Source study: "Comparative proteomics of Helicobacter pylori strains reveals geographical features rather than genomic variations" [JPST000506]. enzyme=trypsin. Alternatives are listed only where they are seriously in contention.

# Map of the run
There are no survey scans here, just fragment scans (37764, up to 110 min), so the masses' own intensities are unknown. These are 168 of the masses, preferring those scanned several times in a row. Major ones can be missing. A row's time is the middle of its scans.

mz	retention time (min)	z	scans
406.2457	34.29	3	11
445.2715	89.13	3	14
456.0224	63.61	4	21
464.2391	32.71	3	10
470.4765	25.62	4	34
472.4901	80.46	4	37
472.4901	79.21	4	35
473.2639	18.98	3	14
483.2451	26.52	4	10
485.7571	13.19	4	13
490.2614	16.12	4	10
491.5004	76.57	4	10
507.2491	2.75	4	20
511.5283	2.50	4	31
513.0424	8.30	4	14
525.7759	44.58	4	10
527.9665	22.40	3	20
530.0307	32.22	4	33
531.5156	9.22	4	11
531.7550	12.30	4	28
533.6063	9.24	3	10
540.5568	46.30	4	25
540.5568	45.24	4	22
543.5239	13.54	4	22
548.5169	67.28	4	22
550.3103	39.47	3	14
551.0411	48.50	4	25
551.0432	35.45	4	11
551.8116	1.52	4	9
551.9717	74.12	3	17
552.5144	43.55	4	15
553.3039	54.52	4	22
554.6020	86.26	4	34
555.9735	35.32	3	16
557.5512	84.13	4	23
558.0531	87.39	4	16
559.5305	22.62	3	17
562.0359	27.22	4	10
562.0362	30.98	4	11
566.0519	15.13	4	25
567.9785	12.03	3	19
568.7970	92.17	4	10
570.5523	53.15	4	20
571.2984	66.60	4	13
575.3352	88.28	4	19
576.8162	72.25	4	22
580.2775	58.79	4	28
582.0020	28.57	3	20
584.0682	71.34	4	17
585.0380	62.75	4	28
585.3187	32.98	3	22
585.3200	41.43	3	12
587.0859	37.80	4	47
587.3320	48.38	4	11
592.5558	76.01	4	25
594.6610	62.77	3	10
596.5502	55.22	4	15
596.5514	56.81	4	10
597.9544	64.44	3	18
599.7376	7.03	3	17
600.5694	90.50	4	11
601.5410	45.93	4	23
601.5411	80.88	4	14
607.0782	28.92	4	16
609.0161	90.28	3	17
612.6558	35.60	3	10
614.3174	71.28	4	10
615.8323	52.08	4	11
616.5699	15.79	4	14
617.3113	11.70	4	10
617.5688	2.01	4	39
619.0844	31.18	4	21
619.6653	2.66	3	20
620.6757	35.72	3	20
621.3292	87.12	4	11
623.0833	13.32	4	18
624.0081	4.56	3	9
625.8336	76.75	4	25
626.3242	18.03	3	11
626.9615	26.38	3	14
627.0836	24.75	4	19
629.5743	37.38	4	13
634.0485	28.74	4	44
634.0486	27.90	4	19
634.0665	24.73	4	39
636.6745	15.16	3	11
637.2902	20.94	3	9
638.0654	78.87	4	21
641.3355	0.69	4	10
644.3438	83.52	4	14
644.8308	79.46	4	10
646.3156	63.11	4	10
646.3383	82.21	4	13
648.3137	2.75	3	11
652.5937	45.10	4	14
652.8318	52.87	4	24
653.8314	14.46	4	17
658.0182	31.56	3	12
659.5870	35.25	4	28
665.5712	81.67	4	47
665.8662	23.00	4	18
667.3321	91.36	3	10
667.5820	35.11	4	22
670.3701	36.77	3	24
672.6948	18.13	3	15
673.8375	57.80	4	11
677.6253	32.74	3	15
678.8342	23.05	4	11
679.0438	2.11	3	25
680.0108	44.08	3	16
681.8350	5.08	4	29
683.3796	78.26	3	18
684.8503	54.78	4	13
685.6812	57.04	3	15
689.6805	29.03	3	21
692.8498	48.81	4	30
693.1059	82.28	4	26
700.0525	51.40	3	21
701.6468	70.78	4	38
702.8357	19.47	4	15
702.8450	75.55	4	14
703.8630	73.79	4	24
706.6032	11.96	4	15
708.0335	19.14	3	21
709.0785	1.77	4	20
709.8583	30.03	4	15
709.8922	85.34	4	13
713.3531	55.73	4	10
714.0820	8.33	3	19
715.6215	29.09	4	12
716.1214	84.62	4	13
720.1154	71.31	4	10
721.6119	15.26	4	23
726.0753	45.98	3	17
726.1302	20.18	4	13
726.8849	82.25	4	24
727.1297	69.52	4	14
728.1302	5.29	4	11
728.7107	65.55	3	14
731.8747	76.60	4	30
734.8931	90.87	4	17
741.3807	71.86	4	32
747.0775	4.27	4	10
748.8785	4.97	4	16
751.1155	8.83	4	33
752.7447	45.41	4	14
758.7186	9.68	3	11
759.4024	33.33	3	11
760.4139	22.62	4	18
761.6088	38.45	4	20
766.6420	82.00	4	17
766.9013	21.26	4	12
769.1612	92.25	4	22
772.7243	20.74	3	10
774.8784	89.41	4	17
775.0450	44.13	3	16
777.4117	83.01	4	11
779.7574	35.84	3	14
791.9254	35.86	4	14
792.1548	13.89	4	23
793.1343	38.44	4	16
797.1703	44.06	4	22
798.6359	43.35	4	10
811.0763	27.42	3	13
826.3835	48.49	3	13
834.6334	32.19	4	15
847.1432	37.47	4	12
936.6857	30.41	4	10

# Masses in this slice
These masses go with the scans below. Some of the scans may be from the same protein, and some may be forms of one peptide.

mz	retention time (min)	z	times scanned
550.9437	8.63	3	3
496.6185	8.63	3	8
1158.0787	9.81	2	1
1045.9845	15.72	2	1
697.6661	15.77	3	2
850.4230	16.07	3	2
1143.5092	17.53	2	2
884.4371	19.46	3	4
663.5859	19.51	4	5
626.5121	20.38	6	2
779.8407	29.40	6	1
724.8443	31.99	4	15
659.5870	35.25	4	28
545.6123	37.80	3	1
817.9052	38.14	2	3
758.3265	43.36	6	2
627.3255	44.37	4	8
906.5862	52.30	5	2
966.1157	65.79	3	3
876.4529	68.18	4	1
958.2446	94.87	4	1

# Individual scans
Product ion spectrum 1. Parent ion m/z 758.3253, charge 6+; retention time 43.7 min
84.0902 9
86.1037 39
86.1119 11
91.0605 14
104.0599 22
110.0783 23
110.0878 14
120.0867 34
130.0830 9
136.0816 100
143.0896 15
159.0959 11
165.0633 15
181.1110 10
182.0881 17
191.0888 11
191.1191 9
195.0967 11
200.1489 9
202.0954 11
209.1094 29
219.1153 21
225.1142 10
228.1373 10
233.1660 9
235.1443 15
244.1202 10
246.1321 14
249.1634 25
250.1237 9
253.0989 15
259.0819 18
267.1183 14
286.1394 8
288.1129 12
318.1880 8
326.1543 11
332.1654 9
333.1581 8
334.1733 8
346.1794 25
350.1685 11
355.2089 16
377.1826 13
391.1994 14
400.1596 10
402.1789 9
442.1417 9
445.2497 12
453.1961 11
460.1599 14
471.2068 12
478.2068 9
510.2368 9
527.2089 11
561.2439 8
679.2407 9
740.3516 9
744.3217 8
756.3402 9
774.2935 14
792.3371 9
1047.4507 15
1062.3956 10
Ion assignments:
y3: 355.2089
y7++: 453.1961
y8+++: 326.1543
Likeliest peptide: EMNSSNLYMSMSSWC(+57.02)YTHSLDGSGLFLFDHAAEEYEHAK
ID confidence: 0.25
Also possible: EM(+15.99)NSSNLYMSMSSWC(+57.02)YTHSLDGAGLFLFDHAAEEYEHAK (0.20); EMNSSNLYM(+15.99)SMSSWC(+57.02)YTHSLDGAGLFLFDHAAEEYEHAK (0.10); EMNSSNLYMSM(+15.99)SSWC(+57.02)YTHSLDGAGLFLFDHAAEEYEHAK (0.05)

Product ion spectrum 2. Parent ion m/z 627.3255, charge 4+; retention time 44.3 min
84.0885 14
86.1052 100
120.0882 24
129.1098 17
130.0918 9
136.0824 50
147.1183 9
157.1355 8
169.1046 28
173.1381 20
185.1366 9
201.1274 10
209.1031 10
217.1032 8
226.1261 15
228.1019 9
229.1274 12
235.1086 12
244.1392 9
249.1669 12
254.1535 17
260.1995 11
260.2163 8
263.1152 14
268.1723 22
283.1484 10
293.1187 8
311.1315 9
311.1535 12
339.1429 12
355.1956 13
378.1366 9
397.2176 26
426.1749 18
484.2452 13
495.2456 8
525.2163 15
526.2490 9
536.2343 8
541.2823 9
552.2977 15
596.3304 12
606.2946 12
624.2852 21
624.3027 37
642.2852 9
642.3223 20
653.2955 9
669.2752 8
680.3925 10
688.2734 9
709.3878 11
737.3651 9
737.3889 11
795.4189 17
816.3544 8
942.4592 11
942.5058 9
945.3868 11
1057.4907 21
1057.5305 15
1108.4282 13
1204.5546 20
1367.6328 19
Ion assignments:
y2: 260.1995
y4: 552.2977
y5: 680.3925
y6: 795.4189
y7: 942.5058
y8: 1057.5305
y10: 1367.6328
b5: 484.2452
b7-H2O: 624.3027
b8-H2O: 737.3889
Likeliest peptide: PAVESGTIIASIYFDFDKYEIK
ID confidence: 0.90
Also possible: -

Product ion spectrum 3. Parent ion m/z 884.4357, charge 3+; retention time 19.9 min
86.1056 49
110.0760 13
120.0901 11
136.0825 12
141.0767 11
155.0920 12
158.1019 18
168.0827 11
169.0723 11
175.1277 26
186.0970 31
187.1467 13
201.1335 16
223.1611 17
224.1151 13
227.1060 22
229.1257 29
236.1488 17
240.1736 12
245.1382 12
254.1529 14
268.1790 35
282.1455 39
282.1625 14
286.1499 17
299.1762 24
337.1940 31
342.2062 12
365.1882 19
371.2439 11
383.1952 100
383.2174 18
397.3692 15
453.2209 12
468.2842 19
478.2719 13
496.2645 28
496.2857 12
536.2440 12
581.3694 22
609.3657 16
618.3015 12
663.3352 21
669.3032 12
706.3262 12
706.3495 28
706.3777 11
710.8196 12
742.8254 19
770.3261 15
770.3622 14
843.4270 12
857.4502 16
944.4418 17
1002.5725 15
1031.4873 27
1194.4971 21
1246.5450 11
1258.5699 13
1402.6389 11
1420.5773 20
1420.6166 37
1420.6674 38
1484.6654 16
Ion assignments:
y3: 453.2209
y3++: 227.1060
y6: 770.3622
y10: 1258.5699
y12: 1484.6654
y12++: 742.8254
b3: 299.1762
y7-CH4SO: 843.4270
y12-CH4SO: 1420.6674
b3-NH3: 282.1455
Likeliest peptide: QGLPGLDLIIFPEYSTHGIM(+15.99)YDR
ID confidence: 0.60
Also possible: -

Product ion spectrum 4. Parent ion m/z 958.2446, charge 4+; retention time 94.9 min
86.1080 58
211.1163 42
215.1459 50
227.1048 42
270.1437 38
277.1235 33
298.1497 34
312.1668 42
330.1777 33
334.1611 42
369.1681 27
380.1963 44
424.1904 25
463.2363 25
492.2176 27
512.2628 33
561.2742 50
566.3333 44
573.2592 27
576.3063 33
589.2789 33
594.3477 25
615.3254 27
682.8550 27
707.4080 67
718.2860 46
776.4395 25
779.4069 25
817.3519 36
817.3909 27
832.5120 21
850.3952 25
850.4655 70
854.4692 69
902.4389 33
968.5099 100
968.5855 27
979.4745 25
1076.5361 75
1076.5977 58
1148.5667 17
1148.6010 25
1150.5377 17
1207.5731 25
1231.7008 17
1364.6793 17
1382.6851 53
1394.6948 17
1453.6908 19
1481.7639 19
Ion assignments:
y8: 850.4655
b6: 707.4080
b7: 854.4692
b8: 968.5099
b12: 1382.6851
b13: 1481.7639
b5-H2O: 576.3063
b10-H2O: 1148.6010
b12-H2O: 1364.6793
b12-H2O++: 682.8550
internal HLFN: 512.2628
Likeliest peptide: TLLEHLFNPTTDVSSIGLIITDLEMPEASGFEVIK
ID confidence: 0.60
Also possible: -

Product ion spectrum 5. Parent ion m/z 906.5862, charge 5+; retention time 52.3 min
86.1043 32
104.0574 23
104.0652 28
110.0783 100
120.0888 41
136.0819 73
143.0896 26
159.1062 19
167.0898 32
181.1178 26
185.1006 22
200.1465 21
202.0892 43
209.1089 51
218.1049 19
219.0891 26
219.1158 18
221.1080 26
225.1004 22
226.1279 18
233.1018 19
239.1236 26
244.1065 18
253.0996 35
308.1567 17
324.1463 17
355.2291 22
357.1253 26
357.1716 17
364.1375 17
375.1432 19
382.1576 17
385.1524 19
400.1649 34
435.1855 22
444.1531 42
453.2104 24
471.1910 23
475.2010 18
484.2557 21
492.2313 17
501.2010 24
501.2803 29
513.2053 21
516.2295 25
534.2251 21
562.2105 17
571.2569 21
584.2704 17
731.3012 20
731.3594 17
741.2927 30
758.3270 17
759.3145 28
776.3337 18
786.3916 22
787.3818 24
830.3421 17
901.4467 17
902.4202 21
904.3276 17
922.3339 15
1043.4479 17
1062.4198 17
Ion assignments:
y4: 484.2557
y7++: 453.2104
b7: 776.3337
y15-H2O++: 901.4467
b3-H2O: 357.1253
b4-H2O: 444.1531
b7-H2O: 758.3270
Likeliest peptide: EMNSSNLYMSMSSWC(+57.02)YTHSLDGAGLFLFDHAAEEYEHAK
ID confidence: 0.60
Also possible: -

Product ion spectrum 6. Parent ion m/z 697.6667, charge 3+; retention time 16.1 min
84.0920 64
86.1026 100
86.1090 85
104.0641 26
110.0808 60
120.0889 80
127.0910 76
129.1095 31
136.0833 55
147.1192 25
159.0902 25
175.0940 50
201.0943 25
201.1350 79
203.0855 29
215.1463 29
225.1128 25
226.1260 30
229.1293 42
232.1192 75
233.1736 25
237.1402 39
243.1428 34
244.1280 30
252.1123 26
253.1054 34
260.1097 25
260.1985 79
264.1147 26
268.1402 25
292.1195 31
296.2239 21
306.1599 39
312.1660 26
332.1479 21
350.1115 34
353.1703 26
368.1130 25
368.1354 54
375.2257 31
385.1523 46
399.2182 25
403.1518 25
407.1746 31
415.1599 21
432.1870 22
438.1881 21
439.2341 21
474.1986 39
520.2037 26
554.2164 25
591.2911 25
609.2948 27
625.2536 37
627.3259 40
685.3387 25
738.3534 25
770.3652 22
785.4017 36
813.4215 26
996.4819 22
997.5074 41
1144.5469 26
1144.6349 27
Ion assignments:
y2: 260.1985
y3: 375.2257
y5: 627.3259
y7: 813.4215
b2: 203.0855
b3: 260.1097
y5-H2O: 609.2948
a2: 175.0940
Likeliest peptide: AMGDAELC(+57.02)VFLASVHDDLK
ID confidence: 0.90
Also possible: -

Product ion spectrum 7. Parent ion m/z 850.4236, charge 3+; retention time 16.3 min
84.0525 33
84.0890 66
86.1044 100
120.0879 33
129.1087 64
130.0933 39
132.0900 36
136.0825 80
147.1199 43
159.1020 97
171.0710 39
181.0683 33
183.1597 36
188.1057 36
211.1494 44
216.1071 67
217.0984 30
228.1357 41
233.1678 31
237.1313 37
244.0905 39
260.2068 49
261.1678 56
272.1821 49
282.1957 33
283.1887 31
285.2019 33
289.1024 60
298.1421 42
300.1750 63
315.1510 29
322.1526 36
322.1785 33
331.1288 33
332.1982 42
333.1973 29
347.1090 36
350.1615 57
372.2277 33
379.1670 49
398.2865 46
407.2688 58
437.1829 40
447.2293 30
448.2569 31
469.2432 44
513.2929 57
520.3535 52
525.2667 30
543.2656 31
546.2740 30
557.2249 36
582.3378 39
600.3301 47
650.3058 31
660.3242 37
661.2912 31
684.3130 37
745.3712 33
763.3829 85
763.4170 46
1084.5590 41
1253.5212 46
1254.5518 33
Ion assignments:
y3: 407.2688
y4: 520.3535
b5: 513.2929
b6: 600.3301
Likeliest peptide: KGVIDSYC(+57.02)QSDVLNTYWLFLK
ID confidence: 0.60
Also possible: -

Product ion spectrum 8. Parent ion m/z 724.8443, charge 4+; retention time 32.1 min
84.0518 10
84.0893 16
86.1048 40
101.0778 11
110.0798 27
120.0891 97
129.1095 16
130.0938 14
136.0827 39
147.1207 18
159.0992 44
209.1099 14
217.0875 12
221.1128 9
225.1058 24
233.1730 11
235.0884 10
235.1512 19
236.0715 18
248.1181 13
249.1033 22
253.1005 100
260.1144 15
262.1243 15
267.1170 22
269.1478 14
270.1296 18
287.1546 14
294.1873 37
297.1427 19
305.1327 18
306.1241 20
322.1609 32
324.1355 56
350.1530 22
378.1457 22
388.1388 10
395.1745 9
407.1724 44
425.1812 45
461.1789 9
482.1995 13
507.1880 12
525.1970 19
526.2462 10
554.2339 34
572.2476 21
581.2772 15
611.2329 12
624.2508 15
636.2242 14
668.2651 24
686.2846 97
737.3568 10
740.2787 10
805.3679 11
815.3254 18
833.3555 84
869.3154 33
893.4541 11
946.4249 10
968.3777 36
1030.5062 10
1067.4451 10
Ion assignments:
y7: 893.4541
y8: 1030.5062
y12++: 737.3568
b3: 324.1355
b4: 425.1812
b5: 572.2476
b6: 686.2846
b7: 833.3555
b8: 946.4249
b13++: 805.3679
b3-H2O: 306.1241
b4-H2O: 407.1724
b5-H2O: 554.2339
b6-H2O: 668.2651
b7-H2O: 815.3254
internal SEQH: 482.1995
Likeliest peptide: DHATFNFLQWYVSEQHEEEVLFK
ID confidence: 0.90
Also possible: -

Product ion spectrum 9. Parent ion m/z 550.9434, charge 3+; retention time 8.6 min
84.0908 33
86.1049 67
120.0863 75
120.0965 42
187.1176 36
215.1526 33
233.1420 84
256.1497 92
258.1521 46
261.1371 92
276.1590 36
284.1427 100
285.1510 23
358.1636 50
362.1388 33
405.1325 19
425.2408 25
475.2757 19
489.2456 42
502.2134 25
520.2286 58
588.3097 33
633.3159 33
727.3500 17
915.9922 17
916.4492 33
Ion assignments:
y2: 276.1590
y4: 520.2286
y5: 633.3159
y7: 916.4492
b4: 489.2456
b5: 588.3097
y2-H2O: 258.1521
y4-H2O: 502.2134
b4-CH4SO: 425.2408
internal IED: 358.1636
Likeliest peptide: M(+15.99)LIDVFPWIEDEK
ID confidence: 0.99
Also possible: -

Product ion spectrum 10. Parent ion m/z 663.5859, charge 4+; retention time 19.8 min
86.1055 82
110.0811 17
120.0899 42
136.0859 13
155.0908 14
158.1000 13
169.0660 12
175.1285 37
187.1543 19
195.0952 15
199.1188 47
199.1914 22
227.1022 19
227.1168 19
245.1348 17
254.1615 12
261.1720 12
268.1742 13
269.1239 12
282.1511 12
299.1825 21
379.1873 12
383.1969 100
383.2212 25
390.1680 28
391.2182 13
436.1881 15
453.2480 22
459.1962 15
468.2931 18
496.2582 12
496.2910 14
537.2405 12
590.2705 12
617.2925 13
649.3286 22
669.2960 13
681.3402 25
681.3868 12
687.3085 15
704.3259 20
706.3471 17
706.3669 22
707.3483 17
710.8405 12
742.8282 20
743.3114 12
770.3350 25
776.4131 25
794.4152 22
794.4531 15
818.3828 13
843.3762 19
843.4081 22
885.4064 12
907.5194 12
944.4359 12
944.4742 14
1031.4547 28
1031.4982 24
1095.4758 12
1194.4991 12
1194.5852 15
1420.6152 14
Ion assignments:
y6: 770.3350
y9: 1095.4758
y12++: 742.8282
b5: 453.2480
b8: 794.4531
b9: 907.5194
y3-NH3: 436.1881
y5-CH4SO: 649.3286
y6-CH4SO: 706.3471
y7-CH4SO: 843.4081
Likeliest peptide: QGLPGLDLIIFPEYSTHGIM(+15.99)YDR
ID confidence: 0.90
Also possible: -

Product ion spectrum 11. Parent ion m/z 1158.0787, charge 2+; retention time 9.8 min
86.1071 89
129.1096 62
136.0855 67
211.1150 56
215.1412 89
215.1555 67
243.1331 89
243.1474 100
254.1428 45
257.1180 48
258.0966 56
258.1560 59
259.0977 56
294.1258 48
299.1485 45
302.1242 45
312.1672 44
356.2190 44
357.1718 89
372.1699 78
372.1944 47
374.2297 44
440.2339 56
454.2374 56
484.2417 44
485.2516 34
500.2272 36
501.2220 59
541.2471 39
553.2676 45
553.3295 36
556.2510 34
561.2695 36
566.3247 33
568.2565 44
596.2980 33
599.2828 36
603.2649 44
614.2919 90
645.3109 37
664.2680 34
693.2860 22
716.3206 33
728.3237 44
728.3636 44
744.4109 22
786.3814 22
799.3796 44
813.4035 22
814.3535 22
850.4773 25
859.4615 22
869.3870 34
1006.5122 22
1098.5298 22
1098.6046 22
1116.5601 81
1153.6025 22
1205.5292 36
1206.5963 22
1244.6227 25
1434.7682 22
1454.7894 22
Ion assignments:
y7: 859.4615
y9: 1116.5601
y10: 1244.6227
b2: 243.1331
b3: 356.2190
b4: 485.2516
b5: 614.2919
y9-H2O: 1098.5298
y13-NH3++: 786.3814
b5-H2O: 596.2980
b7-H2O: 869.3870
a2: 215.1412
Likeliest peptide: EILEELC(+57.02)ALKPC(+57.02)VLEEIEK
ID confidence: 0.45
Also possible: EILEELC(+57.02)ALKPC(+57.02)VLEELEK (0.45)
The sequence fits with Ile and with Leu.

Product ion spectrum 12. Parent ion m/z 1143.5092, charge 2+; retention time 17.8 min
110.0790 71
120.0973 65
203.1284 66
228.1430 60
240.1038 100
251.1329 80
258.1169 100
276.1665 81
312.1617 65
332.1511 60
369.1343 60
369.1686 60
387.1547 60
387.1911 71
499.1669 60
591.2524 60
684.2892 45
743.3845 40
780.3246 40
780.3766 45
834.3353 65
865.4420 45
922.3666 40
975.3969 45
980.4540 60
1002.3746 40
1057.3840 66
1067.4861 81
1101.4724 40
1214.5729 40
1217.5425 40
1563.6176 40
Ion assignments:
y8: 980.4540
y9: 1067.4861
y10: 1214.5729
b3: 387.1547
y3-NH3: 387.1911
b3-H2O: 369.1343
b4-NH3: 499.1669
Likeliest peptide: EQEESLENIFSSLNDFQEK
ID confidence: 0.60
Also possible: -

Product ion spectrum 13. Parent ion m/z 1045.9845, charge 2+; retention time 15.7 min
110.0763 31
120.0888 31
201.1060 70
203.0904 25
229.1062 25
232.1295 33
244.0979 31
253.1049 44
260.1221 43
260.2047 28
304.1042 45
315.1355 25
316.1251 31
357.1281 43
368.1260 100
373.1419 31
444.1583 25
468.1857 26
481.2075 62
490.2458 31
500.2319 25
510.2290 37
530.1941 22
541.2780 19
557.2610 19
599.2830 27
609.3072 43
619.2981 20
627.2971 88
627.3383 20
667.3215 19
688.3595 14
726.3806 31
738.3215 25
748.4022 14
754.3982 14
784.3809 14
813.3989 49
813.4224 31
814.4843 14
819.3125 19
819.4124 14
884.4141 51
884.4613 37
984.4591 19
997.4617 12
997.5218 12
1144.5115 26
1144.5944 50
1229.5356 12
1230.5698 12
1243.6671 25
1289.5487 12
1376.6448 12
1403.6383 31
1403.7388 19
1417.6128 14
Ion assignments:
y4: 490.2458
y6: 726.3806
y7: 813.3989
y8: 884.4613
y9: 997.5218
y10: 1144.5944
y11: 1243.6671
y5-H2O: 609.3072
b4-H2O: 357.1281
Likeliest peptide: AMGDAELC(+57.02)VFLASVHDDLK
ID confidence: 0.90
Also possible: -

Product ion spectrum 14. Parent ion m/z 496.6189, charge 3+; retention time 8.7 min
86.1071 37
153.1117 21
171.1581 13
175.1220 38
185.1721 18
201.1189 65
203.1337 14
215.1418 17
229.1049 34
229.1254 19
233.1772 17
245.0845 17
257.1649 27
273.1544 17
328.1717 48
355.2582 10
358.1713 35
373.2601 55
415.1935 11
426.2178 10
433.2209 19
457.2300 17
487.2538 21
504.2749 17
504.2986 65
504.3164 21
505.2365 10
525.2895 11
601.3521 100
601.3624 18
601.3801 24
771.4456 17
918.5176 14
Ion assignments:
y1: 175.1220
y3: 373.2601
y4: 504.2986
y5: 601.3521
y7: 771.4456
y8: 918.5176
b4: 457.2300
y2-NH3: 257.1649
internal PMV: 328.1717
Likeliest peptide: VLEDIFGLPMVVR
ID confidence: 0.99
Also possible: -

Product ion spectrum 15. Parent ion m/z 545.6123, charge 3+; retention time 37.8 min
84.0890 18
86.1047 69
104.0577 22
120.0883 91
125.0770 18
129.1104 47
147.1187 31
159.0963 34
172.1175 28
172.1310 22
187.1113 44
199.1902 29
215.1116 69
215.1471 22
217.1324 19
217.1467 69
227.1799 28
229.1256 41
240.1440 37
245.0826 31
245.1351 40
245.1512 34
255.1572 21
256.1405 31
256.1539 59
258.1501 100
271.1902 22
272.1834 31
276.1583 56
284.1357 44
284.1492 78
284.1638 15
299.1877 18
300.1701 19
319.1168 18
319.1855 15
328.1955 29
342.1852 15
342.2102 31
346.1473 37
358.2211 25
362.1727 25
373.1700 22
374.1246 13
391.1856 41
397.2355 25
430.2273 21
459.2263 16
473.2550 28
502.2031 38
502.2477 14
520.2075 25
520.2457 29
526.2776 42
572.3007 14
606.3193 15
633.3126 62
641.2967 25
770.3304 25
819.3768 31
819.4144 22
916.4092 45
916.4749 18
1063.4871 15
Relative to scan 9, the neutral mass is about 15.99 Da lighter. Recurring here: that scan's y2 and y5. Moved by the same mass: scan 9's b4 to 473.2550.
Ion assignments:
y2: 276.1583
y3: 391.1856
y5: 633.3126
y6: 819.3768
b2: 245.1351
b3: 358.2211
b4: 473.2550
b5: 572.3007
y2-H2O: 258.1501
y3-H2O: 373.1700
Likeliest peptide: MLIDVFPWIEDEK
ID confidence: 0.90
Also possible: -

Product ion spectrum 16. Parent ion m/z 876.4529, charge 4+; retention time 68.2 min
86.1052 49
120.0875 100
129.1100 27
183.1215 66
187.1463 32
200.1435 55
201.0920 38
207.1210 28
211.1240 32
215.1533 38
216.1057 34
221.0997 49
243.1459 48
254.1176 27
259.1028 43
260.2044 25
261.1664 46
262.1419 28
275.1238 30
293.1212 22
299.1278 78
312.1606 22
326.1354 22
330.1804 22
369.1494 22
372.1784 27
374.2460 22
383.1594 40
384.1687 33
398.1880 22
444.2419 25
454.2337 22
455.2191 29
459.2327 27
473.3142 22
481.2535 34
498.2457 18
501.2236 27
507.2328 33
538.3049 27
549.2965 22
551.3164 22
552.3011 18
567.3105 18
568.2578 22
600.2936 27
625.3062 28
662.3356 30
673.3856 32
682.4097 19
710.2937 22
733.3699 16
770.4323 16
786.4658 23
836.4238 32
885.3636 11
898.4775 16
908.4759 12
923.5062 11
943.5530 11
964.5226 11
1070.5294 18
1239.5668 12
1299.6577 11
Ion assignments: none made
Likeliest peptide: unassigned

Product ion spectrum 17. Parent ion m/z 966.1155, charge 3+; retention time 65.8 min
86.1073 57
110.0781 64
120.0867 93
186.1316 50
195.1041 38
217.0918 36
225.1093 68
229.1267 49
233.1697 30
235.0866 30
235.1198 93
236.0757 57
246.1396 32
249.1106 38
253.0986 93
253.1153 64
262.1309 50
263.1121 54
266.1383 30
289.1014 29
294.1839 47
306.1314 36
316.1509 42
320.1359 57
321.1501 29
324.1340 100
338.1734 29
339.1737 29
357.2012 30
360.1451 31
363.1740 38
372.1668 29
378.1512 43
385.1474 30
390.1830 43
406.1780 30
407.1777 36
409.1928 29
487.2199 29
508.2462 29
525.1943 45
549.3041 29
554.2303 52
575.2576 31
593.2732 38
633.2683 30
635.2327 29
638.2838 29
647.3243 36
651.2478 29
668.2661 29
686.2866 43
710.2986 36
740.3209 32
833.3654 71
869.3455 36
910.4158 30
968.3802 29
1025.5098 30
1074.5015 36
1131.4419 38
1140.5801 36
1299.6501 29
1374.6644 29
The same neutral mass as scan 8, at another charge, but 34 min later. Shared peaks include scan 8's b3, b6 and b7.
Ion assignments:
y2: 294.1839
y11: 1374.6644
b2: 253.0986
b3: 324.1340
b6: 686.2866
b7: 833.3654
b9: 1074.5015
y9-H2O: 1140.5801
b2-H2O: 235.0866
Likeliest peptide: DHATFNFLQWYVSEQHEEEVLFK
ID confidence: 0.90
Also possible: -

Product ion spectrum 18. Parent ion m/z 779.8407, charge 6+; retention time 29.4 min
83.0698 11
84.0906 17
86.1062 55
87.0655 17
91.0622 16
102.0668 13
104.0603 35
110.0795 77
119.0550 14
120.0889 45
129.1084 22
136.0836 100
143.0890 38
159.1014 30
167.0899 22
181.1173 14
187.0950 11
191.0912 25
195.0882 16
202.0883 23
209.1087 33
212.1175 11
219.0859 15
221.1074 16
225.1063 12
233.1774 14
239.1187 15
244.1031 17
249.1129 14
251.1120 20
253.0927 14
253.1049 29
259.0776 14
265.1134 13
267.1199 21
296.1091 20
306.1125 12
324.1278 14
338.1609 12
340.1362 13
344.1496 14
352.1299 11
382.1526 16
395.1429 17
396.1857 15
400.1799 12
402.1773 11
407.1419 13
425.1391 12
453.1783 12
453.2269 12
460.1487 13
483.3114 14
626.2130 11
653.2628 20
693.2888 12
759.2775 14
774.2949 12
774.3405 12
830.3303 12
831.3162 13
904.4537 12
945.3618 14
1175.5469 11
Ion assignments:
y4: 483.3114
y7: 904.4537
y10: 1175.5469
b2-H2O: 259.0776
b4-H2O: 460.1487
b7-H2O: 774.2949
Likeliest peptide: EM(+15.99)NSSNLYMSMSSWC(+57.02)YTHSLDGAGLFLFDHAAEEYEHAKK picked at isotope +1
ID confidence: 0.50
Also possible: EM(+15.99)NSSN(+0.98)LYMSMSSWC(+57.02)YTHSLDGAGLFLFDHAAEEYEHAKK (0.05)
The extra dalton could be deamidation or an isotope peak.

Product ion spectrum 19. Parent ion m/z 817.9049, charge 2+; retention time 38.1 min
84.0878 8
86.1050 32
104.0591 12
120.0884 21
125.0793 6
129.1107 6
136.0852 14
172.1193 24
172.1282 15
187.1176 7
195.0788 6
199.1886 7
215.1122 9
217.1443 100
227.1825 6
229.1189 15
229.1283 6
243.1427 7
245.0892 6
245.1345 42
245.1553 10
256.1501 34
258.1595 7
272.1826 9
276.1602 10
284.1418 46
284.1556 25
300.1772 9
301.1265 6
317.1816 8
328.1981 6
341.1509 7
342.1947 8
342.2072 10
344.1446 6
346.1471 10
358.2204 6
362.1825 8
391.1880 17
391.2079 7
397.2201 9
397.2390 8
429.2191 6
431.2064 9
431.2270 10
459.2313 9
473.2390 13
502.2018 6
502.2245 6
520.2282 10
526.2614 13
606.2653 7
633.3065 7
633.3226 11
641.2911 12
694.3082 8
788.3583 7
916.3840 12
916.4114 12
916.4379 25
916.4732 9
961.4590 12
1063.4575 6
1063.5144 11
The same neutral mass as scan 15, at another charge and at about the same time. Recurring here: scan 15's b2, b3, y2, y3 and y5.
Ion assignments:
y2: 276.1602
y3: 391.1880
y4: 520.2282
y5: 633.3065
y7: 916.4379
y8: 1063.5144
b2: 245.1345
b3: 358.2204
b4: 473.2390
y4-H2O: 502.2245
Likeliest peptide: MLIDVFPWIEDEK
ID confidence: 0.99
Also possible: -

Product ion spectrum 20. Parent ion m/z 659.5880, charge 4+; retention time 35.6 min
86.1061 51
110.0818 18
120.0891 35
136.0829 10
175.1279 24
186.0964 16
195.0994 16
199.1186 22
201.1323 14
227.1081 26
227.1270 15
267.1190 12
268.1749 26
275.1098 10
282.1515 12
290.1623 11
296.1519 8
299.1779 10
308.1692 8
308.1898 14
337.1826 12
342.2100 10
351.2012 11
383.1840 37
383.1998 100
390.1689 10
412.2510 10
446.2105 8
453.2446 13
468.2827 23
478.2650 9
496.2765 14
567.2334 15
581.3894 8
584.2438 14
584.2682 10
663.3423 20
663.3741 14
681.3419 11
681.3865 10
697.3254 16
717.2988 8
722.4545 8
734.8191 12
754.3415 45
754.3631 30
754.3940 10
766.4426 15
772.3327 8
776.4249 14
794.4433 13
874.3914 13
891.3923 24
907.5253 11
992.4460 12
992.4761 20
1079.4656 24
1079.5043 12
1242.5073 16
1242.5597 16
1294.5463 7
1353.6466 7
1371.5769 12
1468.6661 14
Against scan 10, the neutral mass is about 15.99 Da lighter. The peaks in common include that scan's b5, b8 and b9. Shifted by that mass, divided by the ion's charge: that scan's y9 to 1079.5043, y12++ to 734.8191.
Ion assignments:
y3++: 227.1081
y4: 584.2438
y5: 697.3254
y6: 754.3631
y7++: 446.2105
y8: 992.4761
y9: 1079.5043
y10: 1242.5597
y11: 1371.5769
y12: 1468.6661
y12++: 734.8191
b5: 453.2446
b8: 794.4433
b9: 907.5253
y4-NH3: 567.2334
y7-NH3: 874.3914
b7-H2O: 663.3423
b8-H2O: 776.4249
a8: 766.4426
internal HGI: 308.1692
internal PEY: 390.1689
internal PGLDL: 496.2765
Likeliest peptide: QGLPGLDLIIFPEYSTHGIMYDR
ID confidence: 0.99
Also possible: -

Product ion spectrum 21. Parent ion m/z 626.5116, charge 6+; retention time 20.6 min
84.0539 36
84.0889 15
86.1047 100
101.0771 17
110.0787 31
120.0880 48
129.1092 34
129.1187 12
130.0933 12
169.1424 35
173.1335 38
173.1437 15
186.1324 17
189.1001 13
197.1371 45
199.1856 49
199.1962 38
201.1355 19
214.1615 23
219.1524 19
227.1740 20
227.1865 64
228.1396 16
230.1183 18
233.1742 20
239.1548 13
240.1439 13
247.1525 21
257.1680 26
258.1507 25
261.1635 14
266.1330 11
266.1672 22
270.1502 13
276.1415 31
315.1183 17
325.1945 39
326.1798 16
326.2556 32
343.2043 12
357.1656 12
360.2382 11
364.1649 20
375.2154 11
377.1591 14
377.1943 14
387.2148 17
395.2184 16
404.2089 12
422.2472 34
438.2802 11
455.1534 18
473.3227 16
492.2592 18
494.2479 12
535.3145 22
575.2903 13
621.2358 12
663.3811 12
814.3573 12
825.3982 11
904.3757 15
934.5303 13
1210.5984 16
Ion assignments:
y3: 422.2472
y4: 535.3145
y5: 663.3811
y8: 934.5303
b2: 227.1740
Likeliest peptide: LIVFLNENNVPVQLTSISAPEHKFEGLTQIFQK
ID confidence: 0.60
Also possible: -

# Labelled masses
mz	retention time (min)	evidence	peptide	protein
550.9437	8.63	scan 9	M(+15.99)LIDVFPWIEDEK	cheV1
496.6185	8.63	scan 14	VLEDIFGLPMVVR	kdsB
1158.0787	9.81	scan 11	EILEELC(+57.02)ALKPC(+57.02)VLEEIEK (I or L uncertain)	kdsB
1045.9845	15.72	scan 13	AMGDAELC(+57.02)VFLASVHDDLK	era
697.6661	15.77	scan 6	AMGDAELC(+57.02)VFLASVHDDLK	era
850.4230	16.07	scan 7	KGVIDSYC(+57.02)QSDVLNTYWLFLK (uncertain)	3'-5' exonuclease (A0AAC8SBB1), if the peptide is right
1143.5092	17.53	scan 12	EQEESLENIFSSLNDFQEK (uncertain)	TonB C-terminal domain-containing protein (A0A438ZE24), if the peptide is right
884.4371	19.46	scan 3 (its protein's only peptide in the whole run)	QGLPGLDLIIFPEYSTHGIM(+15.99)YDR (uncertain)	amiE, if the peptide is right (rests on one peptide)
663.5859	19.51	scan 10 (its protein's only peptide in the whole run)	QGLPGLDLIIFPEYSTHGIM(+15.99)YDR	amiE (rests on one peptide)
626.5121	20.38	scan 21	LIVFLNENNVPVQLTSISAPEHKFEGLTQIFQK (uncertain)	ftnA, if the peptide is right
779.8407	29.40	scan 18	EM(+15.99)NSSNLYMSMSSWC(+57.02)YTHSLDGAGLFLFDHAAEEYEHAKK picked at isotope +1 (only a guess)	ftnA, if the peptide is right
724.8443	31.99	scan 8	DHATFNFLQWYVSEQHEEEVLFK	ftnA
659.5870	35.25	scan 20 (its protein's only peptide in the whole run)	QGLPGLDLIIFPEYSTHGIMYDR	amiE (rests on one peptide)
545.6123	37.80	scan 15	MLIDVFPWIEDEK	cheV1
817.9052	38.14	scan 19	MLIDVFPWIEDEK	cheV1
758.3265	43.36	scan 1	EMNSSNLYMSMSSWC(+57.02)YTHSLDGSGLFLFDHAAEEYEHAK (only a guess)	-
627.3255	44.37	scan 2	PAVESGTIIASIYFDFDKYEIK	OmpA family protein (A0ABD7CDN8)
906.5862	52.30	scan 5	EMNSSNLYMSMSSWC(+57.02)YTHSLDGAGLFLFDHAAEEYEHAK (uncertain)	ftnA, if the peptide is right
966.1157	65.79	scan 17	DHATFNFLQWYVSEQHEEEVLFK	ftnA
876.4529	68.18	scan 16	unassigned	-
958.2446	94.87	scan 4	TLLEHLFNPTTDVSSIGLIITDLEMPEASGFEVIK (uncertain)	cheV1, if the peptide is right

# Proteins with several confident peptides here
- Scans 11 and 14: 2 peptides of 3-deoxy-manno-octulosonate cytidylyltransferase (kdsB, O25016). These scans cover residues 17-29 and 180-198 of its 243 residues.